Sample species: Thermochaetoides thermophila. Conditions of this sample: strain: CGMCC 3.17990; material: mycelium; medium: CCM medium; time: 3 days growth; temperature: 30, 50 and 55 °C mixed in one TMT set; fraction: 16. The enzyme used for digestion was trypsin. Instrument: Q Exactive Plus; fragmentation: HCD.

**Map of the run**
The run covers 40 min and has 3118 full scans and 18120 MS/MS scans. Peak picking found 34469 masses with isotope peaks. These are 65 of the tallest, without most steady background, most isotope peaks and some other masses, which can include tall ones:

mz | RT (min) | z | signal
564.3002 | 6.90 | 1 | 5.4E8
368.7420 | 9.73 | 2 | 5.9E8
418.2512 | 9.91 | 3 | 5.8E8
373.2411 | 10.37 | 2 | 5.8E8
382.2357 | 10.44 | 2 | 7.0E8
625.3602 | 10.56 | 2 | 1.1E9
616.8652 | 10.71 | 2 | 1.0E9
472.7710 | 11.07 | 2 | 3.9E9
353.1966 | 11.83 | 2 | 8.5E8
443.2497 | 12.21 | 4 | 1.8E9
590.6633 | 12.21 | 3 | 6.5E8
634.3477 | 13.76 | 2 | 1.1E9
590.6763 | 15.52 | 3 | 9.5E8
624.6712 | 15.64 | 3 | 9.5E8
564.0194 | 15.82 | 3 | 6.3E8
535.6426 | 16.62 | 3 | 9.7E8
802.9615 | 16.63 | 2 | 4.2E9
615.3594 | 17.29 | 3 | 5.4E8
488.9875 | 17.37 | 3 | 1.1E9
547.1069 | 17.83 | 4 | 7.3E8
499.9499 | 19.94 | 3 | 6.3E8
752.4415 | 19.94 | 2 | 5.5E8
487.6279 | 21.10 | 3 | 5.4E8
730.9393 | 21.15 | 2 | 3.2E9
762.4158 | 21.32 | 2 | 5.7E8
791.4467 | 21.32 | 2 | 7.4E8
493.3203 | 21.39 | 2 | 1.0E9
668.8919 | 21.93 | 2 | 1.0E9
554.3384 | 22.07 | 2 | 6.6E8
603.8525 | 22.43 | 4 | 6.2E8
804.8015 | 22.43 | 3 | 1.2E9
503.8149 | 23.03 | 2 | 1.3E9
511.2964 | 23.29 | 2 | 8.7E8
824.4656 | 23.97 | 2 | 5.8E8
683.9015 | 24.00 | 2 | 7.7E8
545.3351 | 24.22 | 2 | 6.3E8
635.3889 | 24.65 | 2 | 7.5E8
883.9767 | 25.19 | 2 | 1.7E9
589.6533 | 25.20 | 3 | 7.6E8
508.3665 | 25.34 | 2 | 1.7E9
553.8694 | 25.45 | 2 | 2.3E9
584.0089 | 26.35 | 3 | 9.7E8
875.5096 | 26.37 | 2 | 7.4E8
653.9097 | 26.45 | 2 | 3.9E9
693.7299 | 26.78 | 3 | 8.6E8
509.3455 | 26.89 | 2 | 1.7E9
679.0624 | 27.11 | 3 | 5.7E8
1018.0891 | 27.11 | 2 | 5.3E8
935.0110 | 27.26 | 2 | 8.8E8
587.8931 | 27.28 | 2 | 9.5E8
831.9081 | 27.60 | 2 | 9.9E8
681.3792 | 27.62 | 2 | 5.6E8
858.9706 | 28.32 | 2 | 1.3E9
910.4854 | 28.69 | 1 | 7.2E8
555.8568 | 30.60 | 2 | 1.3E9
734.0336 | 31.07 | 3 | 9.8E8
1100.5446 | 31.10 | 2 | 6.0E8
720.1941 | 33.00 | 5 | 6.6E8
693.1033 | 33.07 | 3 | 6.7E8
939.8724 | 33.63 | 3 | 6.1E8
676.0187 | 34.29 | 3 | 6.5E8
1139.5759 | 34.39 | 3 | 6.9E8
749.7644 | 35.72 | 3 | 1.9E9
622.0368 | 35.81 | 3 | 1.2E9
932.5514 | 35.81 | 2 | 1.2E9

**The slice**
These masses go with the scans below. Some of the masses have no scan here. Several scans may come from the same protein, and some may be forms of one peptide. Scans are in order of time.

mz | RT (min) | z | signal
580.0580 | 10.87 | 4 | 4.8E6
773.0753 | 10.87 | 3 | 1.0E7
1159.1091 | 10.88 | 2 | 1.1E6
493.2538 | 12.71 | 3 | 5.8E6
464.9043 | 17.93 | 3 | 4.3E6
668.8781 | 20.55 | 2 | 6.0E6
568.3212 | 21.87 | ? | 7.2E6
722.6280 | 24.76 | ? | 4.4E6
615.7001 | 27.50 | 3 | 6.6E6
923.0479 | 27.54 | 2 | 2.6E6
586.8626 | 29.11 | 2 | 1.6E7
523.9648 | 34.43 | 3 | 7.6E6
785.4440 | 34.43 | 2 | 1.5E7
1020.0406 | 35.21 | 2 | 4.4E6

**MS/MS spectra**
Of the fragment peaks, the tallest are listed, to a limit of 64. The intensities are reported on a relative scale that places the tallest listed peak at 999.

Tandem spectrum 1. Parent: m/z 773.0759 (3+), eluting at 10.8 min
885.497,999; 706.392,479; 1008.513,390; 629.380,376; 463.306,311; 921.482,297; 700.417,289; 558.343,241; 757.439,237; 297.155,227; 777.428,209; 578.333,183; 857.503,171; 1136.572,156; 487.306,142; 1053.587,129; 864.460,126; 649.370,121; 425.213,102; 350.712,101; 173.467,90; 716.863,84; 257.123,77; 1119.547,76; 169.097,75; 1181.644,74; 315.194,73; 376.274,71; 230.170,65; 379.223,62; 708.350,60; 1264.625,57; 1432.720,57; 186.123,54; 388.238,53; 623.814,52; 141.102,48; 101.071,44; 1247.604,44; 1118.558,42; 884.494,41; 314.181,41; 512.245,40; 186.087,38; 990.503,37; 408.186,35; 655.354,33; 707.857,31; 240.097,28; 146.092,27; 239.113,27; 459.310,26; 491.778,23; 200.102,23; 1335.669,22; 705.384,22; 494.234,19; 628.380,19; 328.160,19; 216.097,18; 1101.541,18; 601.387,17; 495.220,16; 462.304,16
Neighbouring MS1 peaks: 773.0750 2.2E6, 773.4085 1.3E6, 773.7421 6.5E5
Shortlist:
#1 (+229.16)-SAVAAAGQPAQQSGSAGADSK(+229.16), firm
Source protein: Translation initiation factor eIF2B subunit delta (CTHT_0028980, G0S811, Chaetomium thermophilum)
Fragment ions:
- 376.274: y(1)
- 463.306: y(2)
- 578.333: y(3)
- 649.370: y(4)
- 706.392: y(5)
- 777.428: y(6)
- 864.460: y(7)
- 921.482: y(8)
- 1008.513: y(9)
- 1136.572: y(10)
- 1264.625: y(11)
- 1335.669: y(12)
- 1432.720: y(13)
- 716.863: y(13)²⁺
- 388.238: b(2)
- 487.306: b(3)
- 558.343: b(4)
- 629.380: b(5)
- 700.417: b(6)
- 757.439: b(7)
- 885.497: b(8)
- 1053.587: b(10)
- 1181.644: b(11)
- 990.503: y(9)-H2O
- 1118.558: y(10)-H2O
- 1119.547: y(10)-NH3
- 1247.604: y(11)-NH3
- 623.814: y(11)-H2O²⁺
- 707.857: y(13)-H2O²⁺
- 708.350: y(13)-NH3²⁺
- 459.310: a(3)
- 601.387: a(5)
- 857.503: a(8)
- 141.102: PA-CO internal
- 169.097: PA internal
- 186.087: GQ internal
- 200.102: AQ internal
- 216.097: QS internal
- 257.123: QQ internal
- 297.155: QPA internal
- 328.160: AQQ internal
- 425.213: QPAQ internal
- 512.245: PAQQS internal
- 101.071: immonium Q
- 230.170: cleaved tag

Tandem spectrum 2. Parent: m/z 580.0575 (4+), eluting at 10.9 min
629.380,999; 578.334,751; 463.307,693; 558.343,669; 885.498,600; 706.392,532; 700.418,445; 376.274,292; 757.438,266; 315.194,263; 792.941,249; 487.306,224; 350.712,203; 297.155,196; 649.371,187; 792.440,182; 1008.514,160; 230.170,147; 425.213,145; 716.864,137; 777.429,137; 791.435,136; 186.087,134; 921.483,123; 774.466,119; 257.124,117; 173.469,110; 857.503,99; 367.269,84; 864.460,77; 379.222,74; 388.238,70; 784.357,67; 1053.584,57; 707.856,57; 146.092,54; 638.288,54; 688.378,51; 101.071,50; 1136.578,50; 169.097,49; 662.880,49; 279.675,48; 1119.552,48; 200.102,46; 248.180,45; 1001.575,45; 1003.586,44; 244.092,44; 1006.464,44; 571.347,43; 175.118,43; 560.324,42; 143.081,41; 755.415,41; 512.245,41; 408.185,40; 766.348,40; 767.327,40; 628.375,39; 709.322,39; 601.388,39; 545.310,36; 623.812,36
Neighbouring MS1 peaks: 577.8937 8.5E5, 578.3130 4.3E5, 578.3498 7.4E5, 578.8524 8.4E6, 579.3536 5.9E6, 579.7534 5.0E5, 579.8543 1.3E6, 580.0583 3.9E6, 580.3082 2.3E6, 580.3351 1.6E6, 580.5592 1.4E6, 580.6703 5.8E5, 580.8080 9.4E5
The same neutral mass as scan 1, at another charge and at about the same time. The peaks in common include scan 1's y(4), y(5), y(6), y(7), y(8), y(9), y(10) and y(13)²⁺.
Shortlist:
#1 (+229.16)-SAVAAAGQPAQQSGSAGADSK(+229.16), firm
Source protein: Translation initiation factor eIF2B subunit delta (CTHT_0028980, G0S811, Chaetomium thermophilum)
Fragment ions:
- 376.274: y(1)
- 463.307: y(2)
- 578.334: y(3)
- 649.371: y(4)
- 706.392: y(5)
- 777.429: y(6)
- 864.460: y(7)
- 921.483: y(8)
- 1008.514: y(9)
- 1136.578: y(10)
- 716.864: y(13)²⁺
- 388.238: b(2)
- 487.306: b(3)
- 558.343: b(4)
- 629.380: b(5)
- 700.418: b(6)
- 757.438: b(7)
- 885.498: b(8)
- 1053.584: b(10)
- 560.324: y(3)-H2O
- 688.378: y(5)-H2O
- 1119.552: y(10)-NH3
- 623.812: y(11)-H2O²⁺
- 707.856: y(13)-H2O²⁺
- 601.388: a(5)
- 857.503: a(8)
- 143.081: AA internal
- 169.097: PA internal
- 186.087: GQ internal
- 200.102: AQ internal
- 244.092: GAD internal
- 257.124: QQ internal
- 297.155: QPA internal
- 425.213: QPAQ internal
- 512.245: PAQQS internal
- 101.071: immonium Q
- 230.170: cleaved tag

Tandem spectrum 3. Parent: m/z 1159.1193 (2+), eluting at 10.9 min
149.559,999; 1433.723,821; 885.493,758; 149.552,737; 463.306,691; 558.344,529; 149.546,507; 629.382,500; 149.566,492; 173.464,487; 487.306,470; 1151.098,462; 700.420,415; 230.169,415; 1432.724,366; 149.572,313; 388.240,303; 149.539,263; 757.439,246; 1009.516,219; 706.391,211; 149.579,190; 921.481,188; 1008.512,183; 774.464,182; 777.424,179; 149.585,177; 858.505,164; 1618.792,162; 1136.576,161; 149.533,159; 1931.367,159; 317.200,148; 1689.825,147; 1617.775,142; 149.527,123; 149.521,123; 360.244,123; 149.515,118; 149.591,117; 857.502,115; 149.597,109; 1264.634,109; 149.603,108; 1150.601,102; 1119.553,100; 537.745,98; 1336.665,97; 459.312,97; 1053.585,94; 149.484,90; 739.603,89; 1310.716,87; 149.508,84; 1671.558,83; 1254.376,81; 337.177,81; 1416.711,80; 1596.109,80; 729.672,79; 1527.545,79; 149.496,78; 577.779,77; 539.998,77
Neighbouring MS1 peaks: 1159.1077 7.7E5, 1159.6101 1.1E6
The same neutral mass as scan 1, at another charge and at about the same time. Recurring here: scan 1's y(2), y(5), y(6), y(8), y(9), y(10), y(11) and y(13).
Shortlist:
#1 (+229.16)-SAVAAAGQPAQQSGSAGADSK(+229.16), good
Source protein: Translation initiation factor eIF2B subunit delta (CTHT_0028980, G0S811, Chaetomium thermophilum)
Fragment ions:
- 463.306: y(2)
- 706.391: y(5)
- 777.424: y(6)
- 921.481: y(8)
- 1008.512: y(9)
- 1136.576: y(10)
- 1264.634: y(11)
- 1432.724: y(13)
- 1617.775: y(15)
- 317.200: b(1)
- 388.240: b(2)
- 487.306: b(3)
- 558.344: b(4)
- 629.382: b(5)
- 700.420: b(6)
- 757.439: b(7)
- 885.493: b(8)
- 1053.585: b(10)
- 1119.553: y(10)-NH3
- 360.244: a(2)
- 459.312: a(3)
- 857.502: a(8)
- 1150.601: parent-NH3²⁺
- 230.169: cleaved tag
- 1009.516: y(9) 13C
- 1618.792: y(15) 13C

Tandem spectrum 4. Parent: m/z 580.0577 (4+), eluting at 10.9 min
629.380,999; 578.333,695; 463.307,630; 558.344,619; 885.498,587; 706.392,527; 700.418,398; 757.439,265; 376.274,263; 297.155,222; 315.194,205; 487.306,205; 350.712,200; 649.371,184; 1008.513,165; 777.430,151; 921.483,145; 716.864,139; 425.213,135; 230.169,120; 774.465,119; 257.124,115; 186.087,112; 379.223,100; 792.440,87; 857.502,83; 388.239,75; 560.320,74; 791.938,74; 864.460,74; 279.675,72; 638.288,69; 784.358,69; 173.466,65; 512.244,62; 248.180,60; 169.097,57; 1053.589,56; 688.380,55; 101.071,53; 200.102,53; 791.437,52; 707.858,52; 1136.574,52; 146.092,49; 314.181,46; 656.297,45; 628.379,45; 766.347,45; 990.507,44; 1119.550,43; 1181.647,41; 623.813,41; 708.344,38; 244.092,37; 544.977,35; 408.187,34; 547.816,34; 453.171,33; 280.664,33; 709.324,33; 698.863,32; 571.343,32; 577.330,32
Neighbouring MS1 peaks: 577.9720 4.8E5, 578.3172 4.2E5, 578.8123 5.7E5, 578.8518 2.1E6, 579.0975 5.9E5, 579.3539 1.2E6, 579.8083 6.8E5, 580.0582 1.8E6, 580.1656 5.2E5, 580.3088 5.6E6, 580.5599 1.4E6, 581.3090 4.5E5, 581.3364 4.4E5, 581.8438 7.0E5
The same precursor as scan 2 and at about the same time. The peaks in common include that scan's y(4), y(5), y(6), y(7), y(8), y(9), y(10) and y(13)²⁺.
Shortlist:
#1 (+229.16)-SAVAAAGQPAQQSGSAGADSK(+229.16), firm
Source protein: Translation initiation factor eIF2B subunit delta (CTHT_0028980, G0S811, Chaetomium thermophilum)
Fragment ions:
- 376.274: y(1)
- 463.307: y(2)
- 578.333: y(3)
- 649.371: y(4)
- 706.392: y(5)
- 777.430: y(6)
- 864.460: y(7)
- 921.483: y(8)
- 1008.513: y(9)
- 1136.574: y(10)
- 716.864: y(13)²⁺
- 388.239: b(2)
- 487.306: b(3)
- 558.344: b(4)
- 629.380: b(5)
- 700.418: b(6)
- 757.439: b(7)
- 885.498: b(8)
- 1053.589: b(10)
- 1181.647: b(11)
- 560.320: y(3)-H2O
- 280.664: y(3)-H2O²⁺
- 688.380: y(5)-H2O
- 990.507: y(9)-H2O
- 1119.550: y(10)-NH3
- 623.813: y(11)-H2O²⁺
- 707.858: y(13)-H2O²⁺
- 708.344: y(13)-NH3²⁺
- 857.502: a(8)
- 169.097: PA internal
- 186.087: GQ internal
- 200.102: AQ internal
- 244.092: GAD internal
- 257.124: QQ internal
- 297.155: QPA internal
- 425.213: QPAQ internal
- 512.244: PAQQS internal
- 101.071: immonium Q
- 230.169: cleaved tag

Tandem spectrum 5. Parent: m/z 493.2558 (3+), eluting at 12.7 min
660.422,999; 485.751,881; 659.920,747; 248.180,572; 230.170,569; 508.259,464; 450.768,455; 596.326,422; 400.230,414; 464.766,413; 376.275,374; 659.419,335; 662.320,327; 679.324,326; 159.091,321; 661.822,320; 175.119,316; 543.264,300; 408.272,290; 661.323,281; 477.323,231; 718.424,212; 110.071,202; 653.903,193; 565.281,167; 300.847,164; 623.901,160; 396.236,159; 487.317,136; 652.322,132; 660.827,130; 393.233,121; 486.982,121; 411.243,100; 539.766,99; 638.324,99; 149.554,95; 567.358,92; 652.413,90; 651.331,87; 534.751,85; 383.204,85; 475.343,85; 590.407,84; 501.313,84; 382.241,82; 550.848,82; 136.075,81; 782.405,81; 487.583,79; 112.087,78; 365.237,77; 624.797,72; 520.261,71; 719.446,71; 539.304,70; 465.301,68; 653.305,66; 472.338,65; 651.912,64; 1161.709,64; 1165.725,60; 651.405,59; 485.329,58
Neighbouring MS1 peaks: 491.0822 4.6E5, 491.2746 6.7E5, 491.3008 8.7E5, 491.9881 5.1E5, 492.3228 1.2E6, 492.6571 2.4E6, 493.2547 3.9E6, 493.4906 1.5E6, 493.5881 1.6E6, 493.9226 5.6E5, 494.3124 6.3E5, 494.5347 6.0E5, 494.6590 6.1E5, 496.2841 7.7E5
Shortlist:
#1 (+229.16)-YN(+0.98)GNWGRPQR, firm
Source protein: Glucoamylase (CTHT_0020730, G0S3E5, Chaetomium thermophilum)
Fragment ions:
- 175.119: y(1)
- 400.230: y(3)
- 485.751: y(8)²⁺
- 543.264: y(9)²⁺
- 393.233: b(1)
- 508.259: b(2)
- 565.281: b(3)
- 679.324: b(4)
- 539.766: b(7)²⁺
- 652.322: b(9)²⁺
- 383.204: y(3)-NH3
- 539.304: y(4)-NH3
- 596.326: y(5)-NH3
- 782.405: y(6)-NH3
- 534.751: y(9)-NH3²⁺
- 365.237: a(1)
- 651.331: a(4)
- 487.583: parent-NH3³⁺
- 112.087: immonium R-NH3
- 136.075: immonium Y
- 159.091: immonium W
- 230.170: cleaved tag

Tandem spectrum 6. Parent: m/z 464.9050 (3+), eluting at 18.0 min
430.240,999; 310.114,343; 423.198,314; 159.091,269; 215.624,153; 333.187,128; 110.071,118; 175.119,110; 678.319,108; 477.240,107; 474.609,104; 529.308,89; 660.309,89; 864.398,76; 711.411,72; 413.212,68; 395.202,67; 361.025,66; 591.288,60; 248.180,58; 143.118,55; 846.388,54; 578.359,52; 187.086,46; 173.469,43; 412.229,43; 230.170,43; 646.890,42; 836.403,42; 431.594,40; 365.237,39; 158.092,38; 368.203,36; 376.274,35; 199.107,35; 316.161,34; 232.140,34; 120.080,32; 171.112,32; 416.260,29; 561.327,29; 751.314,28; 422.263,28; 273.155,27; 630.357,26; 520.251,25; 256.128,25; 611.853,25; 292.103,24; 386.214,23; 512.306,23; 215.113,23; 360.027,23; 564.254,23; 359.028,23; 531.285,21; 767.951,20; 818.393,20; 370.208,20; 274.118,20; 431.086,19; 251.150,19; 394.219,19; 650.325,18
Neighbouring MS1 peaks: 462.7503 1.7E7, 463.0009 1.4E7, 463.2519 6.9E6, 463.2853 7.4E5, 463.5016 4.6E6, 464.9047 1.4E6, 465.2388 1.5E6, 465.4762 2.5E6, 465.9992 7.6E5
Shortlist:
#1 DGHLPASWVPTGR, firm
Source protein: Glucoamylase (CTHT_0020730, G0S3E5, Chaetomium thermophilum)
Fragment ions:
- 175.119: y(1)
- 232.140: y(2)
- 333.187: y(3)
- 430.240: y(4)
- 215.624: y(4)²⁺
- 529.308: y(5)
- 310.114: b(3)
- 423.198: b(4)
- 520.251: b(5)
- 591.288: b(6)
- 678.319: b(7)
- 864.398: b(8)
- 158.092: y(1)-NH3
- 215.113: y(2)-NH3
- 316.161: y(3)-NH3
- 412.229: y(4)-H2O
- 413.212: y(4)-NH3
- 477.240: y(9)-NH3²⁺
- 292.103: b(3)-H2O
- 660.309: b(7)-H2O
- 846.388: b(8)-H2O
- 395.202: a(4)
- 650.325: a(7)
- 836.403: a(8)
- 171.112: PT-CO internal
- 199.107: PT internal
- 251.150: HL internal
- 256.128: PAS internal
- 274.118: SW internal
- 110.071: immonium H
- 159.091: immonium W

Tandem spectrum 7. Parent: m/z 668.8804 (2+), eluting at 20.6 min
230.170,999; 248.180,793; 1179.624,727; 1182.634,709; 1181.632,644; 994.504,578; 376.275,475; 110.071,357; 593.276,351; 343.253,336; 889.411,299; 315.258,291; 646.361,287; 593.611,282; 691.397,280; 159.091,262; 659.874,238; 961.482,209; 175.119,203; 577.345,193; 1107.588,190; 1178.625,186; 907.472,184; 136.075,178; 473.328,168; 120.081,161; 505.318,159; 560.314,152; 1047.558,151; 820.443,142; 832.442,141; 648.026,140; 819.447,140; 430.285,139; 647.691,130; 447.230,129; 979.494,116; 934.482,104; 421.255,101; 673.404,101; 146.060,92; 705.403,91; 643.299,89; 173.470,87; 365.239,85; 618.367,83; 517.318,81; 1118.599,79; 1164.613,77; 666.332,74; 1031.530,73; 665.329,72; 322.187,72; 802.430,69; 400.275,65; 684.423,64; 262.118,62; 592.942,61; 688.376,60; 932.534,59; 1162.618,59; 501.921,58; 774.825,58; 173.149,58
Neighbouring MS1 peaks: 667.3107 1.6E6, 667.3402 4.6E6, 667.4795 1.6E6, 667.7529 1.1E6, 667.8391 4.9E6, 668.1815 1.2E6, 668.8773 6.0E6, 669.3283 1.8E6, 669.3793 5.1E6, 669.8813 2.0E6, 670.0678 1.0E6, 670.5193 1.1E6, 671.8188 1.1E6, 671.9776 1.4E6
Shortlist:
#1 (+229.16)-ISSEWEK(+229.16), firm
Source protein: Importin N-terminal domain-containing protein (CTHT_0048410, G0SB02, Chaetomium thermophilum)
Fragment ions:
- 376.275: y(1)
- 505.318: y(2)
- 691.397: y(3)
- 820.443: y(4)
- 907.472: y(5)
- 994.504: y(6)
- 343.253: b(1)
- 430.285: b(2)
- 517.318: b(3)
- 646.361: b(4)
- 832.442: b(5)
- 961.482: b(6)
- 802.430: y(4)-H2O
- 315.258: a(1)
- 618.367: a(4)
- 659.874: parent-H2O²⁺
- 159.091: immonium W
- 230.170: cleaved tag

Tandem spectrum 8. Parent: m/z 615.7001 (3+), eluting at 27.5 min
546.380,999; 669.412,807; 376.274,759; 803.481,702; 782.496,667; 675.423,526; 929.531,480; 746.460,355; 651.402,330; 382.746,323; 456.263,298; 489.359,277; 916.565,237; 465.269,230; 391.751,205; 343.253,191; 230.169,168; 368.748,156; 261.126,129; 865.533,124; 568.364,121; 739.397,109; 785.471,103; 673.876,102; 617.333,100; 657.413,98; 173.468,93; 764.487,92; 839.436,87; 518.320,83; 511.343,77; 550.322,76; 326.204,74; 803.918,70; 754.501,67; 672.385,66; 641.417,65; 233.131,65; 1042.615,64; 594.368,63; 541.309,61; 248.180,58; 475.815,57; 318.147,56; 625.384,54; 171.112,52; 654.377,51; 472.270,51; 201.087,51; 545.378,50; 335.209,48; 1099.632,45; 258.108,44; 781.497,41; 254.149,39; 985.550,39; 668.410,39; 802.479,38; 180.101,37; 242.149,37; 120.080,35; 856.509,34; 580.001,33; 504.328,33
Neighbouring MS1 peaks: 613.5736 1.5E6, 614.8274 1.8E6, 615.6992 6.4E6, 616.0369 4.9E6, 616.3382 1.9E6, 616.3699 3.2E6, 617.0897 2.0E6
Shortlist:
#1 (+229.16)-LPAGTLM(+15.99)LGAEGIK(+229.16), firm
Source protein: Serine/threonine-protein phosphatase (CTHT_0067500, G0SGT5, Chaetomium thermophilum)
Fragment ions:
- 376.274: y(1)
- 489.359: y(2)
- 546.380: y(3)
- 675.423: y(4)
- 746.460: y(5)
- 803.481: y(6)
- 916.565: y(7)
- 343.253: b(1)
- 511.343: b(3)
- 568.364: b(4)
- 669.412: b(5)
- 782.496: b(6)
- 929.531: b(7)
- 1042.615: b(8)
- 1099.632: b(9)
- 657.413: y(4)-H2O
- 785.471: y(6)-H2O
- 651.402: b(5)-H2O
- 764.487: b(6)-H2O
- 865.533: b(7)-CH4SO
- 641.417: a(5)
- 754.501: a(6)
- 594.368: parent-CH4SO³⁺
- 171.112: LG internal
- 201.087: AE internal
- 233.131: LM(+15.99)-CO internal
- 242.149: LGA internal
- 258.108: GAE internal
- 261.126: LM(+15.99) internal
- 318.147: M(+15.99)LG internal
- 230.169: cleaved tag

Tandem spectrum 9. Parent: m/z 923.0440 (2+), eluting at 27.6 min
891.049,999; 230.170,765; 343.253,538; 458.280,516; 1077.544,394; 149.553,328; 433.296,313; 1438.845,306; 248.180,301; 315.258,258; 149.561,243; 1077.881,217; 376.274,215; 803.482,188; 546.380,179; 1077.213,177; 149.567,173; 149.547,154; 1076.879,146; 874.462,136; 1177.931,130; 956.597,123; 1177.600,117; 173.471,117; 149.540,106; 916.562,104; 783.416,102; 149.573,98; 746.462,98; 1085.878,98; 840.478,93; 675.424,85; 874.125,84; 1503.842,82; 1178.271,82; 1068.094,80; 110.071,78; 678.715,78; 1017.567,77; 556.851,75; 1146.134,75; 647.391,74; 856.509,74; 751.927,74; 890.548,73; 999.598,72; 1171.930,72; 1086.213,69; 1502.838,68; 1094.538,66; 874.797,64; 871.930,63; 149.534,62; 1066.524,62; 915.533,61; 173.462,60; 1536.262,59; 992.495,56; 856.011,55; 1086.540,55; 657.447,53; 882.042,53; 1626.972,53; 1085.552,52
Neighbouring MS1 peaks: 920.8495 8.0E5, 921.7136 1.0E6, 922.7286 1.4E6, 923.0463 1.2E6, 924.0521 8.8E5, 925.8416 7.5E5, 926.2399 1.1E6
The same neutral mass as scan 8, in a different charge state and at about the same time. The peaks in common include scan 8's b(1), y(1), y(3), y(4), y(5), y(6) and y(7).
Shortlist:
#1 (+229.16)-LPAGTLM(+15.99)LGAEGIK(+229.16), firm
Source protein: Serine/threonine-protein phosphatase (CTHT_0067500, G0SGT5, Chaetomium thermophilum)
Fragment ions:
- 376.274: y(1)
- 546.380: y(3)
- 675.424: y(4)
- 746.462: y(5)
- 803.482: y(6)
- 916.562: y(7)
- 1502.838: y(13)
- 751.927: y(13)²⁺
- 343.253: b(1)
- 999.598: y(8)-CH4SO
- 1438.845: y(13)-CH4SO
- 315.258: a(1)
- 891.049: parent-CH4SO²⁺
- 230.170: cleaved tag
- 1503.842: y(13) 13C

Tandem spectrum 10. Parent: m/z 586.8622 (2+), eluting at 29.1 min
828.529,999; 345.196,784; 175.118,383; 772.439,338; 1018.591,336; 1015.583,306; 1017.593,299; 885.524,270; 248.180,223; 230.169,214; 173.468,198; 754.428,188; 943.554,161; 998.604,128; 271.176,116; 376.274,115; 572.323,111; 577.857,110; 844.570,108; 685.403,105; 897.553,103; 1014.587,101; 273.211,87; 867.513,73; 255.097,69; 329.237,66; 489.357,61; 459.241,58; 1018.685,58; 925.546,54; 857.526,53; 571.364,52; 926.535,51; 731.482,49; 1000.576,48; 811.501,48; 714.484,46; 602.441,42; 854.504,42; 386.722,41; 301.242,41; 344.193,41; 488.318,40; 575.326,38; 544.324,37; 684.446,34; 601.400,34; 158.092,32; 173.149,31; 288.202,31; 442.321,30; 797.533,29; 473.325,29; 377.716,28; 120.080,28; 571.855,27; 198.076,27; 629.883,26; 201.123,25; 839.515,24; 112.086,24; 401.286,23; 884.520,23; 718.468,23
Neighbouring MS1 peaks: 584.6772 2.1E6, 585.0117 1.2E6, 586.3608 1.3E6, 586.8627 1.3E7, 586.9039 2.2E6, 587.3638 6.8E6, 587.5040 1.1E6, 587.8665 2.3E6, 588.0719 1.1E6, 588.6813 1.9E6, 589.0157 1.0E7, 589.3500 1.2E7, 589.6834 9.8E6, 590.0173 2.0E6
Shortlist:
#1 (+229.16)-N(+0.98)NLLSIIR, firm
Source protein: Serine/threonine-protein phosphatase (CTHT_0067500, G0SGT5, Chaetomium thermophilum)
Fragment ions:
- 175.118: y(1)
- 288.202: y(2)
- 401.286: y(3)
- 488.318: y(4)
- 601.400: y(5)
- 714.484: y(6)
- 828.529: y(7)
- 345.196: b(1)
- 459.241: b(2)
- 572.323: b(3)
- 685.403: b(4)
- 772.439: b(5)
- 885.524: b(6)
- 998.604: b(7)
- 158.092: y(1)-NH3
- 271.176: y(2)-NH3
- 811.501: y(7)-NH3
- 754.428: b(5)-H2O
- 867.513: b(6)-H2O
- 544.324: a(3)
- 857.526: a(6)
- 577.857: parent-H2O²⁺
- 201.123: LS internal
- 112.086: immonium R-NH3
- 230.169: cleaved tag

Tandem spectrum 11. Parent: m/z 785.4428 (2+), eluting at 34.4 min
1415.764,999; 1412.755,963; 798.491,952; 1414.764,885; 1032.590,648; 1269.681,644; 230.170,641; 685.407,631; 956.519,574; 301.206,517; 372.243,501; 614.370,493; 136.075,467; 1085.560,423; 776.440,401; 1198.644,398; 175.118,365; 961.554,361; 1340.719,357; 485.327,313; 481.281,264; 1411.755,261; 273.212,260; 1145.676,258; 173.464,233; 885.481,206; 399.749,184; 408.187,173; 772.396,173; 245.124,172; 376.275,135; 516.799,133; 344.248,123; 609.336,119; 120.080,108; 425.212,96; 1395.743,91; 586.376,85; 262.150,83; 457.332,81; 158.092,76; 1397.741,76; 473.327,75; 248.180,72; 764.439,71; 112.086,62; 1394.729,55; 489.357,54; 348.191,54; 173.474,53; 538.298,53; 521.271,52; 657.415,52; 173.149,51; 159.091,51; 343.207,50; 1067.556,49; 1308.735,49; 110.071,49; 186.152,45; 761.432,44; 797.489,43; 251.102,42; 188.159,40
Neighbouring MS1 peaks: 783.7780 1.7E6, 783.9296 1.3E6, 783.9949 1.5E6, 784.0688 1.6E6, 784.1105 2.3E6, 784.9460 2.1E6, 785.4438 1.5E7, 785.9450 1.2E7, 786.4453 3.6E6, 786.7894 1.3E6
Shortlist:
#1 (+229.16)-AALEALYALYSR, firm
Source protein: Importin N-terminal domain-containing protein (CTHT_0048410, G0SB02, Chaetomium thermophilum)
Fragment ions:
- 175.118: y(1)
- 262.150: y(2)
- 425.212: y(3)
- 538.298: y(4)
- 609.336: y(5)
- 772.396: y(6)
- 885.481: y(7)
- 956.519: y(8)
- 1085.560: y(9)
- 1198.644: y(10)
- 1269.681: y(11)
- 301.206: b(1)
- 372.243: b(2)
- 485.327: b(3)
- 614.370: b(4)
- 685.407: b(5)
- 798.491: b(6)
- 961.554: b(7)
- 1032.590: b(8)
- 1145.676: b(9)
- 1308.735: b(10)
- 158.092: y(1)-NH3
- 245.124: y(2)-NH3
- 408.187: y(3)-NH3
- 521.271: y(4)-NH3
- 1067.556: y(9)-H2O
- 273.212: a(1)
- 344.248: a(2)
- 457.332: a(3)
- 586.376: a(4)
- 657.415: a(5)
- 776.440: parent-H2O²⁺
- 251.102: YS internal
- 348.191: ALY internal
- 112.086: immonium R-NH3
- 136.075: immonium Y
- 230.170: cleaved tag

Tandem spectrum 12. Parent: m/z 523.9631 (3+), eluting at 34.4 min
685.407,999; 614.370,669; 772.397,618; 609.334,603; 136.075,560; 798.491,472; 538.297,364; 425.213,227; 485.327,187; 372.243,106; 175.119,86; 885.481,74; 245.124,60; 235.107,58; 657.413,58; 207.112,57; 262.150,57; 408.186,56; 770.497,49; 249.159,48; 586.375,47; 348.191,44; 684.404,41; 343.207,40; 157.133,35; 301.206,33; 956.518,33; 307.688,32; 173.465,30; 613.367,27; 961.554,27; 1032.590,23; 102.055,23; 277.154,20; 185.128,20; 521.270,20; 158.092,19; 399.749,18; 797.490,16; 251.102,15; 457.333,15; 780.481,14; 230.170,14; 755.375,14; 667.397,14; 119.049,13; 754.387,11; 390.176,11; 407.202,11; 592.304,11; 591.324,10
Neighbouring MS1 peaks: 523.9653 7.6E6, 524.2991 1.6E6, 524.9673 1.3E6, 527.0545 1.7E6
Same neutral mass as scan 11, in a different charge state and at about the same time. The peaks in common include scan 11's y(1), y(2), y(3), y(4), y(5), y(6), y(7) and y(8).
Shortlist:
#1 (+229.16)-AALEALYALYSR, firm
Source protein: Importin N-terminal domain-containing protein (CTHT_0048410, G0SB02, Chaetomium thermophilum)
Fragment ions:
- 175.119: y(1)
- 262.150: y(2)
- 425.213: y(3)
- 538.297: y(4)
- 609.334: y(5)
- 772.397: y(6)
- 885.481: y(7)
- 956.518: y(8)
- 301.206: b(1)
- 372.243: b(2)
- 485.327: b(3)
- 614.370: b(4)
- 685.407: b(5)
- 798.491: b(6)
- 961.554: b(7)
- 1032.590: b(8)
- 158.092: y(1)-NH3
- 245.124: y(2)-NH3
- 407.202: y(3)-H2O
- 408.186: y(3)-NH3
- 521.270: y(4)-NH3
- 591.324: y(5)-H2O
- 592.304: y(5)-NH3
- 754.387: y(6)-H2O
- 755.375: y(6)-NH3
- 667.397: b(5)-H2O
- 780.481: b(6)-H2O
- 457.333: a(3)
- 586.375: a(4)
- 657.413: a(5)
- 770.497: a(6)
- 157.133: AL-CO internal
- 185.128: AL internal
- 207.112: YA-CO internal
- 235.107: YA internal
- 249.159: LY-CO internal
- 251.102: YS internal
- 277.154: LY internal
- 348.191: ALY internal
- 102.055: immonium E
- 136.075: immonium Y
- 230.170: cleaved tag

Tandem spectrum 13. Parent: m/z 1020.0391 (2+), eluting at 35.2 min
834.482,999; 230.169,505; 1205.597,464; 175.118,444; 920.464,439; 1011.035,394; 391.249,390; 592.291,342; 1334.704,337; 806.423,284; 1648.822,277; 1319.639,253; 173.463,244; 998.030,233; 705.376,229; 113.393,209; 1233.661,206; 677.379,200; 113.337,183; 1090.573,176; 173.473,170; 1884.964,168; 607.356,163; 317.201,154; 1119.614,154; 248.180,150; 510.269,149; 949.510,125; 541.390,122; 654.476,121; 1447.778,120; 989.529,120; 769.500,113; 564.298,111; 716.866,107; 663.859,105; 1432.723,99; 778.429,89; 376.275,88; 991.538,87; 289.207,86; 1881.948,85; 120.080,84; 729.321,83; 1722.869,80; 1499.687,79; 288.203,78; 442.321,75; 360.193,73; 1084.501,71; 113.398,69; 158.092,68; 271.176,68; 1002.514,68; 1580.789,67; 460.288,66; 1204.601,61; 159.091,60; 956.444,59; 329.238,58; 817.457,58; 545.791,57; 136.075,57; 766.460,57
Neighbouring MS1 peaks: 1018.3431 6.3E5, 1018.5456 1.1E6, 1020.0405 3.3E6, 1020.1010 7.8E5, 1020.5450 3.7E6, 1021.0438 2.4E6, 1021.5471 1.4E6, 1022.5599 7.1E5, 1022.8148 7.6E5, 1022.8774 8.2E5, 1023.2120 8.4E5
Shortlist: unidentified

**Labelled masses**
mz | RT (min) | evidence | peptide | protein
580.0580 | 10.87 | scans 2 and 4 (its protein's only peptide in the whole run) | (+229.16)-SAVAAAGQPAQQSGSAGADSK(+229.16) | Translation initiation factor eIF2B subunit delta (G0S811) (rests on one peptide)
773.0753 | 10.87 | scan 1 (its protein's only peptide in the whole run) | (+229.16)-SAVAAAGQPAQQSGSAGADSK(+229.16) | Translation initiation factor eIF2B subunit delta (G0S811) (rests on one peptide)
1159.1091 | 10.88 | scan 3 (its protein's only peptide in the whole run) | (+229.16)-SAVAAAGQPAQQSGSAGADSK(+229.16) | Translation initiation factor eIF2B subunit delta (G0S811) (rests on one peptide)
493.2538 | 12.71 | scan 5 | (+229.16)-YN(+0.98)GNWGRPQR | Glucoamylase (G0S3E5)
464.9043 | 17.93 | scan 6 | DGHLPASWVPTGR | Glucoamylase (G0S3E5)
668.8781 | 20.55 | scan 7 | (+229.16)-ISSEWEK(+229.16) | Importin N-terminal domain-containing protein (G0SB02)
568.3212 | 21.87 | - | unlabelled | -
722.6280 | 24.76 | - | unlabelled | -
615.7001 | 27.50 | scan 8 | (+229.16)-LPAGTLM(+15.99)LGAEGIK(+229.16) | Serine/threonine-protein phosphatase (G0SGT5)
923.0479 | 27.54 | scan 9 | (+229.16)-LPAGTLM(+15.99)LGAEGIK(+229.16) | Serine/threonine-protein phosphatase (G0SGT5)
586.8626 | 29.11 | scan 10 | (+229.16)-N(+0.98)NLLSIIR | Serine/threonine-protein phosphatase (G0SGT5)
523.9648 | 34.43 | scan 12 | (+229.16)-AALEALYALYSR | Importin N-terminal domain-containing protein (G0SB02)
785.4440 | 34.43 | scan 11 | (+229.16)-AALEALYALYSR | Importin N-terminal domain-containing protein (G0SB02)
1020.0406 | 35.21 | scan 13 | unlabelled | -

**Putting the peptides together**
- Scans 5 and 6: 2 peptides of Glucoamylase (CTHT_0020730, G0S3E5, Chaetomium thermophilum). These scans cover residues 174-183 and 495-507 of its 663 residues.
- Scans 7, 11 and 12: 2 peptides of Importin N-terminal domain-containing protein (CTHT_0048410, G0SB02, Chaetomium thermophilum). These scans cover residues 291-302 and 967-973 of its 1283 residues.
- Scans 8, 9 and 10: 2 peptides of Serine/threonine-protein phosphatase (CTHT_0067500, G0SGT5, Chaetomium thermophilum). These scans cover residues 313-320 and 489-502 of its 562 residues.